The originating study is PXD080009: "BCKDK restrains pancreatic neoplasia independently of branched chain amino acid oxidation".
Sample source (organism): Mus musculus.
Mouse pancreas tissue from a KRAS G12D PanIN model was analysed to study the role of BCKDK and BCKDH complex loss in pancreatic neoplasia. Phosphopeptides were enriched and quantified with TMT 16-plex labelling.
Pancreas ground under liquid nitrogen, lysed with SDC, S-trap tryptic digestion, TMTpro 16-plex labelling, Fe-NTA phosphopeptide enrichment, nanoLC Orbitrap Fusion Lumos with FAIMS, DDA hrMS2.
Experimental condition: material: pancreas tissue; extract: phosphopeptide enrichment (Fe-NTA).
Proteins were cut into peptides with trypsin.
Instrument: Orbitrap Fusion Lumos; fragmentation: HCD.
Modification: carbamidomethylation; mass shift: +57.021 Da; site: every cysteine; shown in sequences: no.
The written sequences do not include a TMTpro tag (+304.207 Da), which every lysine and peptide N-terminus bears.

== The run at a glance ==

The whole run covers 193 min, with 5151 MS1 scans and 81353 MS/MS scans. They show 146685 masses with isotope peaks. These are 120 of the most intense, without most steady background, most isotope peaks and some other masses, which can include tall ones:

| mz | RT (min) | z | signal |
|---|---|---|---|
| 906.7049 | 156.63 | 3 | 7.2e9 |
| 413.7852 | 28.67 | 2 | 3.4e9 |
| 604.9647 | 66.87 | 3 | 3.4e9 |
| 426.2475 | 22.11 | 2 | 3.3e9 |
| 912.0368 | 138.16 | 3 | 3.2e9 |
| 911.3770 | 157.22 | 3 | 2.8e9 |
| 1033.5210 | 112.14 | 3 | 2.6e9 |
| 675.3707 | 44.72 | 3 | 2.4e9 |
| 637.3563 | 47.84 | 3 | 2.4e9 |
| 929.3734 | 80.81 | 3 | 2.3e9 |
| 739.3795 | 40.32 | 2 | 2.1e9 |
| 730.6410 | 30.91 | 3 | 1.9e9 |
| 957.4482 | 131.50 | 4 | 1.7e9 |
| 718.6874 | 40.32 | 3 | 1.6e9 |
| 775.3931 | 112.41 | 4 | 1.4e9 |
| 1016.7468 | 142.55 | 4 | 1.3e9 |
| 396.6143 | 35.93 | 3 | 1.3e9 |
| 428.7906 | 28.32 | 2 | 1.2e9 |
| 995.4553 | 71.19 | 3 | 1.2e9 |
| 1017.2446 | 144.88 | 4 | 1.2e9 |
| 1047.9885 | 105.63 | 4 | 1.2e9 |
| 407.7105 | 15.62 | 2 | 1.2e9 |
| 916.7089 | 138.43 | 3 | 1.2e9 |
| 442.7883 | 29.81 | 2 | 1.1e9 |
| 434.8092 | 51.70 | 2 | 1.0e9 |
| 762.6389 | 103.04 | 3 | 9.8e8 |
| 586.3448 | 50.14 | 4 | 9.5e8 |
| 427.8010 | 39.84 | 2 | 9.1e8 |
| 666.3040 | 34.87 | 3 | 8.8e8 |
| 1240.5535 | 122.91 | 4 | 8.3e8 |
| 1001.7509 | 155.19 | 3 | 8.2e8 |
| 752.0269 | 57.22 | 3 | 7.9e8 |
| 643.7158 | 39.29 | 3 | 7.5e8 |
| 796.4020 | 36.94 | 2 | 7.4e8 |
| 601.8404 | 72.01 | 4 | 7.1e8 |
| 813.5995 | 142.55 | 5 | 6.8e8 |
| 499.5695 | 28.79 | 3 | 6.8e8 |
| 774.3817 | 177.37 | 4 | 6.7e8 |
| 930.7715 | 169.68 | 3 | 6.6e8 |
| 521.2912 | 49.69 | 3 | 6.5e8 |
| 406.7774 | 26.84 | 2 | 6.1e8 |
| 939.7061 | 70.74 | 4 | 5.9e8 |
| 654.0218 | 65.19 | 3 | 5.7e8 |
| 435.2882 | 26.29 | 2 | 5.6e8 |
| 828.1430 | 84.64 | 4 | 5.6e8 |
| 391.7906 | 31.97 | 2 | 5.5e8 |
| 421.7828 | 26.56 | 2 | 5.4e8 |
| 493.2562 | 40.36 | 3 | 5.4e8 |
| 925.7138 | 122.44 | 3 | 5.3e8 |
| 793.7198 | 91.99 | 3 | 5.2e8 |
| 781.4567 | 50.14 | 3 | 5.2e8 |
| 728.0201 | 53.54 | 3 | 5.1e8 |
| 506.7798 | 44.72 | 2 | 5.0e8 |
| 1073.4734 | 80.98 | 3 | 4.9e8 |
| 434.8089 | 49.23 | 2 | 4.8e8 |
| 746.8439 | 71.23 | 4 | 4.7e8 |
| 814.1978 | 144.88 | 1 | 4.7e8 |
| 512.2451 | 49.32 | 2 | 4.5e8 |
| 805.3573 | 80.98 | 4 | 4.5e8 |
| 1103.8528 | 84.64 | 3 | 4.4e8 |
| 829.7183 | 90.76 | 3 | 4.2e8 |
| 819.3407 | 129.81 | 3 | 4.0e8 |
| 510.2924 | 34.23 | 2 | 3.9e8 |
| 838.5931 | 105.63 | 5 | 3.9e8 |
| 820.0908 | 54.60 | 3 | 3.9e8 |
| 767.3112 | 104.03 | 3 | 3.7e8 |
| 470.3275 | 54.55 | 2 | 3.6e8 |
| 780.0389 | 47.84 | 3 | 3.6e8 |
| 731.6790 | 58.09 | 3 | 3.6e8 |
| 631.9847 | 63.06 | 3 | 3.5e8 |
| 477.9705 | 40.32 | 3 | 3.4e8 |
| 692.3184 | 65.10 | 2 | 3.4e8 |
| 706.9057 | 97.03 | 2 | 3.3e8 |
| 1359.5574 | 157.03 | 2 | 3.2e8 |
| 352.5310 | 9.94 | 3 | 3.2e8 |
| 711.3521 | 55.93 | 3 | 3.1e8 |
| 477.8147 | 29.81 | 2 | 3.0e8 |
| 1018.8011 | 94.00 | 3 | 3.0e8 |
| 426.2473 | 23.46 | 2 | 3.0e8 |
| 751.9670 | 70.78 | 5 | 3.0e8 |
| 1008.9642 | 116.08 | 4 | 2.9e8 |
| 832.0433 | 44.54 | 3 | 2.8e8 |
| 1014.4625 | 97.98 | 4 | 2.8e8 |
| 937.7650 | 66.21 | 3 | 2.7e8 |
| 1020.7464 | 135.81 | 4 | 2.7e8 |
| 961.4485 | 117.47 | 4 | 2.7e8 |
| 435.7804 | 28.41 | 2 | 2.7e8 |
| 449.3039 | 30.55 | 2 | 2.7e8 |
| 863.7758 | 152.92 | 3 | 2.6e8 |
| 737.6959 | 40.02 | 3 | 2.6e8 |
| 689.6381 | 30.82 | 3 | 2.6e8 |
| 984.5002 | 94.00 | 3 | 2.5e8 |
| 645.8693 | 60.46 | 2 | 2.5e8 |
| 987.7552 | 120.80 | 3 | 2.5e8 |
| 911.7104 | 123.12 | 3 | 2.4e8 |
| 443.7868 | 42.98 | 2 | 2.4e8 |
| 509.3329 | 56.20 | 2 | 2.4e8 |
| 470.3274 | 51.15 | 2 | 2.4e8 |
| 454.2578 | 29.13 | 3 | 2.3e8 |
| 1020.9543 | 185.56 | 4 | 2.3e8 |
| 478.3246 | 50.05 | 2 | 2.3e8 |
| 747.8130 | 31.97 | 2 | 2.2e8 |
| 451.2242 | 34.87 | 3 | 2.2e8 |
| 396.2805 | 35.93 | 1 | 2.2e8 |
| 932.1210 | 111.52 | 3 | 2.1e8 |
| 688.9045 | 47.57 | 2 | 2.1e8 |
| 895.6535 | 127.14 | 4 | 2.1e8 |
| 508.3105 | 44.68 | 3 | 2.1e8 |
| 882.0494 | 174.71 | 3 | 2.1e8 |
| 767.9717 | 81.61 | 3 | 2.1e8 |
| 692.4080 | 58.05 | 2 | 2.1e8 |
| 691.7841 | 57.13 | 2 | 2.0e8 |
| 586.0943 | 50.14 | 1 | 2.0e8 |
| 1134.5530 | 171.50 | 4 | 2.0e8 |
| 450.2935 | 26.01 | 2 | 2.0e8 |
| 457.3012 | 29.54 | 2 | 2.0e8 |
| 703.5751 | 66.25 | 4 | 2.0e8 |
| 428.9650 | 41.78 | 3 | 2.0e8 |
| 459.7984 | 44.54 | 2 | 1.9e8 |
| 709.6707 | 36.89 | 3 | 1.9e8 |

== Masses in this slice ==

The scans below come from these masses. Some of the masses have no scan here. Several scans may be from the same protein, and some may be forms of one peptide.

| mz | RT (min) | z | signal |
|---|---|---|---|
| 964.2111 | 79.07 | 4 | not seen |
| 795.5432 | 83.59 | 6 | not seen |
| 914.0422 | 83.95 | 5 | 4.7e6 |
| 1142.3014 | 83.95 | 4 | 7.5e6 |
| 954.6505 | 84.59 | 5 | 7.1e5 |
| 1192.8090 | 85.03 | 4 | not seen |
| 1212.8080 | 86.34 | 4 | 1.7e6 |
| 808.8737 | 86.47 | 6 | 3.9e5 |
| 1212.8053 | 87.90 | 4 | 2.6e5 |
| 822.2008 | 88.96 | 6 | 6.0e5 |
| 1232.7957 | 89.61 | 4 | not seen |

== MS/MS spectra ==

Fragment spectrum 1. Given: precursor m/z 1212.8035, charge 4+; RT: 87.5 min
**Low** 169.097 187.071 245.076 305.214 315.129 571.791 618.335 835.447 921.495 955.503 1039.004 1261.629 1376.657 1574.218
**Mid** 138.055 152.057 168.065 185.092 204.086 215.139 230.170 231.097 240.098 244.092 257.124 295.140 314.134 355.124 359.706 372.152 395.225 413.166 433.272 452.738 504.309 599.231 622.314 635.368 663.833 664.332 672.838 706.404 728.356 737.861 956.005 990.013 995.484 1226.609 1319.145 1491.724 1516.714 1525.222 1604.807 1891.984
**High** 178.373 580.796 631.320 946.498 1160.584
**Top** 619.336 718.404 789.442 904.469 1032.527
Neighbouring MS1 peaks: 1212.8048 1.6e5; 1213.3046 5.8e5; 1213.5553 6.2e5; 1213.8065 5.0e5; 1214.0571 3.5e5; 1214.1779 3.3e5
ID: QADVADQQTTELPAENGETENQS(ph)PASEEEKEAKS(ph)D - fair; QADVADQQTTELPAENGETENQSPAS(ph)EEEKEAKS(ph)D - speculative
Peak annotations, assuming the first:
  718.40 b4+
  789.44 b5+
  619.34 b3+
  904.47 b6+
  1032.53 b7+
  1160.58 b8+
  433.27 b1+
  1491.72 b11+
  244.09 int(DQ)
  231.10 int(TE)
  504.31 b2+
  1604.81 b12+
  1516.71 b33+++
  995.48 y12-H2O++
  956.01 y12-H3PO4++ isotope
  706.40 y4-H3PO4+
  257.12 int(QQ)
  635.37 y3-H3PO4+
  372.15 int(DQQ)
  1039.00 y13-H3PO4++
  305.21 intact tag
  835.45 y5-H3PO4+
  315.13 int(ADQ)
  169.10 int(PA)
  955.50 y12-H3PO4++
  187.07 int(AD)
  1261.63 b9+

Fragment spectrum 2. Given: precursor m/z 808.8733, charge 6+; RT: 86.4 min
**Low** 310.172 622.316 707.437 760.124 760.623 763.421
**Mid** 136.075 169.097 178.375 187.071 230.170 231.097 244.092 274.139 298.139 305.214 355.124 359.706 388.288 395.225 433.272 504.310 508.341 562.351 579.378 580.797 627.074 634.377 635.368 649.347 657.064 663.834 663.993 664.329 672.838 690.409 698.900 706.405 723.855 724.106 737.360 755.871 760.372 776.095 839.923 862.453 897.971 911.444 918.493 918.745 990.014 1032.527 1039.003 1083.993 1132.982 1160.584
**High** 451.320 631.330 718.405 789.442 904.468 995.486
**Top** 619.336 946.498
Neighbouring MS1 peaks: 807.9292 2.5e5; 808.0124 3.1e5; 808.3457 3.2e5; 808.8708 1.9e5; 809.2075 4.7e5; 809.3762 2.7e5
ID: QADVADQQTTELPAENGETENQSPAS(ph)EEEKEAKS(ph)D - tentative; QADVADQQT(ph)TELPAENGETENQSPASEEEKEAKS(ph)D - speculative; QADVADQQTT(ph)ELPAENGETENQSPASEEEKEAKS(ph)D - speculative
Peak annotations, assuming the first:
  619.34 b3+
  718.41 b4+
  789.44 b5+
  904.47 b6+
  995.49 y12-H3PO4++
  635.37 y3-H3PO4+
  1032.53 b7+
  305.21 intact tag
  706.41 y4-H3PO4+
  433.27 b1+
  298.14 int(PAE)
  504.31 b2+
  634.38 y6-H3PO4++
  698.90 y7-H3PO4++
  911.44 y10-H3PO4++
  1039.00 y13-H3PO4++
  690.41 a4+
  1160.58 b8+
  763.42 y8-H3PO4++

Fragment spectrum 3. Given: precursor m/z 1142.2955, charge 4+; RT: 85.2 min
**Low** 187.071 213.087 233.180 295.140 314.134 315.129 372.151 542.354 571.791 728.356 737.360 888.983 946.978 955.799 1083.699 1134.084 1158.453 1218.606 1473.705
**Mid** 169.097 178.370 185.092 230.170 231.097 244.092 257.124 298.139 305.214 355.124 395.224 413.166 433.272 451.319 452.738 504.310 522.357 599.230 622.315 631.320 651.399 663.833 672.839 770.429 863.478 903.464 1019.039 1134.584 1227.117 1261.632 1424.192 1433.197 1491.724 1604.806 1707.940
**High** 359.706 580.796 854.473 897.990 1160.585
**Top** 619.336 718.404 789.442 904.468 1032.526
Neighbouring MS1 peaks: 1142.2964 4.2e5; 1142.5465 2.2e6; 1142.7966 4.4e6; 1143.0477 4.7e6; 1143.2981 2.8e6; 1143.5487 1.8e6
ID: QADVADQQTTELPAENGETENQSPAS(ph)EEEKEAK - firm
Peak annotations:
  904.47 b6+
  789.44 b5+
  718.40 b4+
  619.34 b3+
  1032.53 b7+
  854.47 y10-H3PO4++
  1160.59 b8+
  897.99 y11-H3PO4++
  451.32 y1+
  1491.72 b11+
  522.36 y2+
  433.27 b1+
  244.09 int(DQ)
  1604.81 b12+
  1707.94 y10-H3PO4+
  504.31 b2+
  185.09 int(SP)
  651.40 y3+
  1019.04 y13-H3PO4++
  1227.12 y17-H3PO4++
  903.46 y10++
  1134.58 y15-H3PO4++ isotope
  298.14 int(PAE)
  305.21 intact tag
  1261.63 b9+
  257.12 int(QQ)
  770.43 y8-H3PO4++
  169.10 int(PA)
  231.10 int(TE)
  1473.71 b11-H2O+
  315.13 int(ADQ)
  187.07 int(AD)
  1083.70 y4+
  372.15 int(DQQ)
  542.35 y4++
  1134.08 y15-H3PO4++
  946.98 y11++
  213.09 int(TE-H2O)

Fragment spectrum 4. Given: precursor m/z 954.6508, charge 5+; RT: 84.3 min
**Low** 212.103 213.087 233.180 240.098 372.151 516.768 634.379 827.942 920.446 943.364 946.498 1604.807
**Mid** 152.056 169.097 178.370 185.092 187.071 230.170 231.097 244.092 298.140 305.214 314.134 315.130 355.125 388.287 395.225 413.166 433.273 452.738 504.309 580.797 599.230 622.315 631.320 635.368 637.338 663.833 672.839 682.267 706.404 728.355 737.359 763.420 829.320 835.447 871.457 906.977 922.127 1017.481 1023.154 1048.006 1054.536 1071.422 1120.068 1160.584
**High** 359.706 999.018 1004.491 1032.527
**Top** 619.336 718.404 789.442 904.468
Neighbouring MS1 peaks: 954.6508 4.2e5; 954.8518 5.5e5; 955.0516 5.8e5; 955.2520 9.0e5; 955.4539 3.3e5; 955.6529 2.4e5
Compared with scan 3, the neutral mass is about 203.06 Da heavier. The peaks in common include that scan's b2+, b3+, b4+, b5+, b6+, b7+, b8+ and b12+.
ID: QADVADQQTTELPAEN(deam)GETENQSPASEEEKEAKS(ph)D - fair; QADVADQQTTELPAENGETENQSPASEEEKEAKS(ph)D at M+1 - speculative
Peak annotations, assuming the first:
  619.34 b3+
  718.40 b4+
  789.44 b5+
  904.47 b6+
  999.02 y13-H3PO4++
  1032.53 b7+
  1004.49 y12++
  1160.58 b8+
  433.27 b1+
  413.17 int(PAEN(deam))
  244.09 int(DQ)
  298.14 int(PAE)
  871.46 y10-H3PO4++
  231.10 int(TE)
  706.40 y4-H3PO4+
  504.31 b2+
  185.09 int(SP)
  635.37 y3-H3PO4+
  599.23 int(PAEN(deam)GE)
  1048.01 y13++
  169.10 int(PA)
  305.21 intact tag
  187.07 int(AD)
  1120.07 y15-H3PO4++
  906.98 y11-H3PO4++
  763.42 y8-H3PO4++
  835.45 y5-H3PO4+
  315.13 int(ADQ)
  634.38 y6-H3PO4++
  213.09 int(TE-H2O)
  1604.81 b12+
  920.45 y10++
  372.15 int(DQQ)
  827.94 y9-H3PO4++

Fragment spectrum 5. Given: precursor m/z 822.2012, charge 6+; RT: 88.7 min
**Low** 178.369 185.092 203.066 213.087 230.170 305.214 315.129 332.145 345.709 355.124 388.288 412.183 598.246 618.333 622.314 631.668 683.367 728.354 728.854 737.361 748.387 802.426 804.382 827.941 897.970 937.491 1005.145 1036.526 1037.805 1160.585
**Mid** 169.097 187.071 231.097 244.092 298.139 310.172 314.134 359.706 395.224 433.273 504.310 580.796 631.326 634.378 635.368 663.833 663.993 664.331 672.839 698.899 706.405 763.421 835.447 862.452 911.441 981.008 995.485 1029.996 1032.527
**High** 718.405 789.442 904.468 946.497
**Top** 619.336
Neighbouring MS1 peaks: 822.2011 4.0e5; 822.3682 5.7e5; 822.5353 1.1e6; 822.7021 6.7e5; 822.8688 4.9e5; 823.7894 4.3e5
Compared with scan 3, the neutral mass is about 362.01 Da heavier. Recurring here: that scan's b1+, b2+, b3+, b4+, b5+, b6+, b7+ and b8+.
ID: QADVADQQT(ph)TELPAENGETENQSPAS(ph)EEEKEAKS(ph)D - tentative; QADVADQQTT(ph)ELPAENGETENQSPAS(ph)EEEKEAKS(ph)D - speculative
Peak annotations, assuming the first:
  619.34 b3+
  718.41 b4+
  789.44 b5+
  904.47 b6+
  995.49 y12-H3PO4++
  635.37 y3-H3PO4+
  433.27 b1+
  706.41 y4-H3PO4+
  1032.53 b7+
  298.14 int(PAE)
  698.90 y7-H3PO4++
  169.10 int(PA)
  244.09 int(DQ)
  504.31 b2+
  634.38 y6-H3PO4++
  763.42 y8-H3PO4++
  835.45 y5-H3PO4+
  911.44 y10-H3PO4++
  187.07 int(AD)
  231.10 int(TE)
  1160.59 b8+
  185.09 int(SP)
  305.21 intact tag
  683.37 y6++
  412.18 int(PAEN)
  598.25 int(PAENGE)
  804.38 y4+
  203.07 y2-H3PO4+
  315.13 int(ADQ)
  827.94 y9-H3PO4++
  213.09 int(TE-H2O)

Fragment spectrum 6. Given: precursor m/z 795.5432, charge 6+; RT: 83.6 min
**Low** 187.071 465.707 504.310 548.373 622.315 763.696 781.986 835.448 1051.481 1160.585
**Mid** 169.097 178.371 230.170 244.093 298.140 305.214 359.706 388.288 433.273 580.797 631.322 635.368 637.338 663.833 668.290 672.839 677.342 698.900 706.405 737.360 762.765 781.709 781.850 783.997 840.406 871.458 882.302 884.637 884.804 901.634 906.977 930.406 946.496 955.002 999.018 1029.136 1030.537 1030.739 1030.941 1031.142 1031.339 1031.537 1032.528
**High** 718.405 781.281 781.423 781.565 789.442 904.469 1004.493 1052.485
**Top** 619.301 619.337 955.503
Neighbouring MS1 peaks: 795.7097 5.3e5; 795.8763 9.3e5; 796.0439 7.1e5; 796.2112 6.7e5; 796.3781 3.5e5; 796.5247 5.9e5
Against scan 3, the neutral mass is about 202.06 Da heavier. Recurring here: scan 3's b1+, b2+, b3+, b4+, b5+, b6+, b7+ and b8+. Shifted by that mass, divided by the ion's charge: that scan's y10++ to 1004.49 (y12++ here).
ID: QADVADQQTTELPAENGETENQSPASEEEKEAKS(ph)D - good
Peak annotations:
  619.34 b3+
  955.50 y12-H3PO4++
  718.41 b4+
  789.44 b5+
  904.47 b6+
  1004.49 y12++
  999.02 y13-H3PO4++
  1032.53 b7+
  635.37 y3-H3PO4+
  433.27 b1+
  298.14 int(PAE)
  871.46 y10-H3PO4++
  305.21 intact tag
  906.98 y11-H3PO4++
  706.41 y4-H3PO4+
  698.90 y7-H3PO4++
  504.31 b2+
  1160.59 b8+
  835.45 y5-H3PO4+

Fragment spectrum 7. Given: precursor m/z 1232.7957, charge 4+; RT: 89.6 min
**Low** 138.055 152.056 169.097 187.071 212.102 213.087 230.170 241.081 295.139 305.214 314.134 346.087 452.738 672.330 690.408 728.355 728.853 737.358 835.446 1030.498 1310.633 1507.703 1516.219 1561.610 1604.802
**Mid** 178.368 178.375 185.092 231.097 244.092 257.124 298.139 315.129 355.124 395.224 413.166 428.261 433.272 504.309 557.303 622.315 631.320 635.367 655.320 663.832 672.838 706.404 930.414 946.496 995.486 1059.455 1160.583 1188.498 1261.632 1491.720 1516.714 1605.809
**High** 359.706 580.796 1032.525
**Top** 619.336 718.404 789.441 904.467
Against scan 6, this peptide measures about 159.94 Da heavier. Recurring here: that scan's b1+, b2+, b3+, b4+, b5+, b6+, b7+ and b8+.
ID: QADVADQQTTELPAENGETENQS(ph)PAS(ph)EEEKEAKS(ph)D - fair; QADVADQQTTELPAENGET(ph)ENQSPAS(ph)EEEKEAKS(ph)D - speculative
Peak annotations, assuming the first:
  718.40 b4+
  789.44 b5+
  904.47 b6+
  619.34 b3+
  1032.53 b7+
  1160.58 b8+
  433.27 b1+
  244.09 int(DQ)
  504.31 b2+
  995.49 y12-H3PO4++
  1491.72 b11+
  706.40 y4-H3PO4+
  635.37 y3-H3PO4+
  1605.81 y8-H2O+
  315.13 int(ADQ)
  231.10 int(TE)
  1261.63 b9+
  257.12 int(QQ)
  298.14 int(PAE)
  305.21 intact tag
  187.07 int(AD)
  1604.80 b12+
  835.45 y5-H3PO4+
  690.41 a4+
  169.10 int(PA)
  213.09 int(TE-H2O)

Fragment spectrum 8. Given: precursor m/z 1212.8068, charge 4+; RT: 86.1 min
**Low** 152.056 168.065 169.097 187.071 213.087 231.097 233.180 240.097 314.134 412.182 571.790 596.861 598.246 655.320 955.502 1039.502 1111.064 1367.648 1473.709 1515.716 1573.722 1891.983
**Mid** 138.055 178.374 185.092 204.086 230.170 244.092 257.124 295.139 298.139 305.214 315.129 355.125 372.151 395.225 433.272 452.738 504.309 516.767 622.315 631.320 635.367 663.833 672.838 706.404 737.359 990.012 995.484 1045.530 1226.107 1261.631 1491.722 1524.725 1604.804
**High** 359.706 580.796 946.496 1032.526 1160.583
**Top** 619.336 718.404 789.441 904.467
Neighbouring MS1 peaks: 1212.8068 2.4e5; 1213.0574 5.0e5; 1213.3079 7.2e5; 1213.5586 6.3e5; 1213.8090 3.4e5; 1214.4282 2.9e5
Relative to scan 6, this peptide measures about 79.98 Da heavier. The peaks in common include that scan's b1+, b2+, b3+, b4+, b5+, b6+, b7+ and b8+.
ID: QADVADQQTTELPAENGETENQS(ph)PASEEEKEAKS(ph)D - tentative; QADVADQQTTELPAENGETENQSPAS(ph)EEEKEAKS(ph)D - speculative; QADVADQQTTELPAENGET(ph)ENQSPASEEEKEAKS(ph)D - speculative
Peak annotations, assuming the first:
  718.40 b4+
  904.47 b6+
  789.44 b5+
  619.34 b3+
  1032.53 b7+
  1160.58 b8+
  1491.72 b11+
  433.27 b1+
  244.09 int(DQ)
  995.48 y12-H2O++
  504.31 b2+
  635.37 y3-H3PO4+
  1604.80 b12+
  298.14 int(PAE)
  706.40 y4-H3PO4+
  1261.63 b9+
  305.21 intact tag
  315.13 int(ADQ)
  372.15 int(DQQ)
  257.12 int(QQ)
  955.50 y12-H3PO4++
  412.18 int(PAEN)
  1473.71 b11-H2O+
  187.07 int(AD)
  169.10 int(PA)
  231.10 int(TE)
  213.09 int(TE-H2O)
  1573.72 y23-H3PO4++
  598.25 int(PAENGE)

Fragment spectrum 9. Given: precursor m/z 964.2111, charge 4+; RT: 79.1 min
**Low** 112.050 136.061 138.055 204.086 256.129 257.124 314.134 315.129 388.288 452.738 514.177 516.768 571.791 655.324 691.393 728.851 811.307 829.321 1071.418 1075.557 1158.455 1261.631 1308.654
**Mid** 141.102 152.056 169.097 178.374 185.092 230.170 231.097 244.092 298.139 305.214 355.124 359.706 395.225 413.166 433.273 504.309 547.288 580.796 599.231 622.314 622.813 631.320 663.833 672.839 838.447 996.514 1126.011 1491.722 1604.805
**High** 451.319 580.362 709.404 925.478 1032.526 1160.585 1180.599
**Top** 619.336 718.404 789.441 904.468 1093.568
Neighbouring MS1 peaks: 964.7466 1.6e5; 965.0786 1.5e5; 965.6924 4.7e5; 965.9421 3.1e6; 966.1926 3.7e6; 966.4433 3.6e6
Against scan 3, this peptide measures about 712.34 Da lighter. Recurring here: that scan's b5+, b6+, b7+, b8+, b9+, b11+, b12+ and y1+. Moved by the same mass, divided by the ion's charge: scan 3's y10++ to 547.29 (y7++ here).
ID: QADVADQQTTELPAENGETENQSPASEEEK - firm
Peak annotations:
  1093.57 y7+
  789.44 b5+
  718.40 b4+
  904.47 b6+
  619.34 b3+
  451.32 y1+
  1032.53 b7+
  580.36 y2+
  925.48 y5+
  1180.60 y8+
  709.40 y3+
  1160.59 b8+
  433.27 b1+
  838.45 y4+
  298.14 int(PAE)
  244.09 int(DQ)
  547.29 y7++
  169.10 int(PA)
  185.09 int(SP)
  996.51 y6+
  504.31 b2+
  305.21 intact tag
  231.10 int(TE)
  1491.72 b11+
  1604.81 b12+
  141.10 int(PA-CO)
  1075.56 y7-H2O+
  1261.63 b9+
  315.13 int(ADQ)
  256.13 int(SPA)
  691.39 y3-H2O+
  1308.65 y9+
  257.12 int(QQ)

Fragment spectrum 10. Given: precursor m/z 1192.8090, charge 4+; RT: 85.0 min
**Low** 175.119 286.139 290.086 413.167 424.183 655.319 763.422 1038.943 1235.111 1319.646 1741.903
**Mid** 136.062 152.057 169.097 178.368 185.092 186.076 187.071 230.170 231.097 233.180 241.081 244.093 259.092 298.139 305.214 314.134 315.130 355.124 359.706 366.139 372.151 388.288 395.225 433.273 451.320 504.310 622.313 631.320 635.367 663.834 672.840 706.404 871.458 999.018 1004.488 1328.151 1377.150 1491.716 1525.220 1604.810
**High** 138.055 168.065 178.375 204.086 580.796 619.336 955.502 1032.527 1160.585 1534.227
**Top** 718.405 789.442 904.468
The same neutral mass as scan 6, in a different charge state. The peaks in common include scan 6's b2+, b3+, b4+, b5+, b6+, b7+, b8+ and y12++.
ID: QADVADQQTTELPAENGETENQSPASEEEKEAKS(ph)D - firm
Peak annotations:
  718.41 b4+
  904.47 b6+
  789.44 b5+
  619.34 b3+
  1032.53 b7+
  955.50 y12-H3PO4++
  1160.59 b8+
  244.09 int(DQ)
  433.27 b1+
  999.02 y13-H3PO4++
  305.21 intact tag
  185.09 int(SP)
  231.10 int(TE)
  1604.81 b12+
  298.14 int(PAE)
  1491.72 b11+
  169.10 int(PA)
  635.37 y3-H3PO4+
  871.46 y10-H3PO4++
  1328.15 y19-H3PO4++
  187.07 int(AD)
  706.40 y4-H3PO4+
  315.13 int(ADQ)
  241.08 int(EE-H2O)
  504.31 b2+
  1004.49 y12++
  372.15 int(DQQ)
  259.09 int(EE)
  1235.11 y17-H3PO4++
  286.14 int(ADV)
  763.42 y8-H3PO4++
  1741.90 y10-H3PO4+

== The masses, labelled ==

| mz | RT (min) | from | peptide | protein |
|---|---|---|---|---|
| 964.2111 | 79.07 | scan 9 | QADVADQQTTELPAENGETENQSPASEEEK | Hmgn1 |
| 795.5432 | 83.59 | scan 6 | QADVADQQTTELPAENGETENQSPASEEEKEAKS(ph)D | Hmgn1 |
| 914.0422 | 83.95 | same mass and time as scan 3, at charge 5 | QADVADQQTTELPAENGETENQSPAS(ph)EEEKEAK | Hmgn1 |
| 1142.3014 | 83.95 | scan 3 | QADVADQQTTELPAENGETENQSPAS(ph)EEEKEAK | Hmgn1 |
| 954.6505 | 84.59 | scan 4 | QADVADQQTTELPAEN(deam)GETENQSPASEEEKEAKS(ph)D (uncertain) | Hmgn1 |
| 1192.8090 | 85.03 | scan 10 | QADVADQQTTELPAENGETENQSPASEEEKEAKS(ph)D | Hmgn1 |
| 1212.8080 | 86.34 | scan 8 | QADVADQQTTELPAENGETENQS(ph)PASEEEKEAKS(ph)D (site uncertain) | Hmgn1 |
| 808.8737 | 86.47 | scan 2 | QADVADQQTTELPAENGETENQSPAS(ph)EEEKEAKS(ph)D (site uncertain) | Hmgn1 |
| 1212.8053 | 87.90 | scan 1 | QADVADQQTTELPAENGETENQS(ph)PASEEEKEAKS(ph)D (site uncertain) | Hmgn1 |
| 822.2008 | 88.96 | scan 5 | QADVADQQT(ph)TELPAENGETENQSPAS(ph)EEEKEAKS(ph)D (site uncertain) | Hmgn1 |
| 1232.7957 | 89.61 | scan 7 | QADVADQQTTELPAENGETENQS(ph)PAS(ph)EEEKEAKS(ph)D (uncertain) | Hmgn1, if the peptide is right |

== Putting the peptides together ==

- Scans 1, 2, 3, 4, 5, 6, 8, 9 and 10: 3 peptides of Non-histone chromosomal protein HMG-14 (Hmgn1, P18608). These scans cover residues 62-96 of its 96 residues. Scan 7 may belong here too.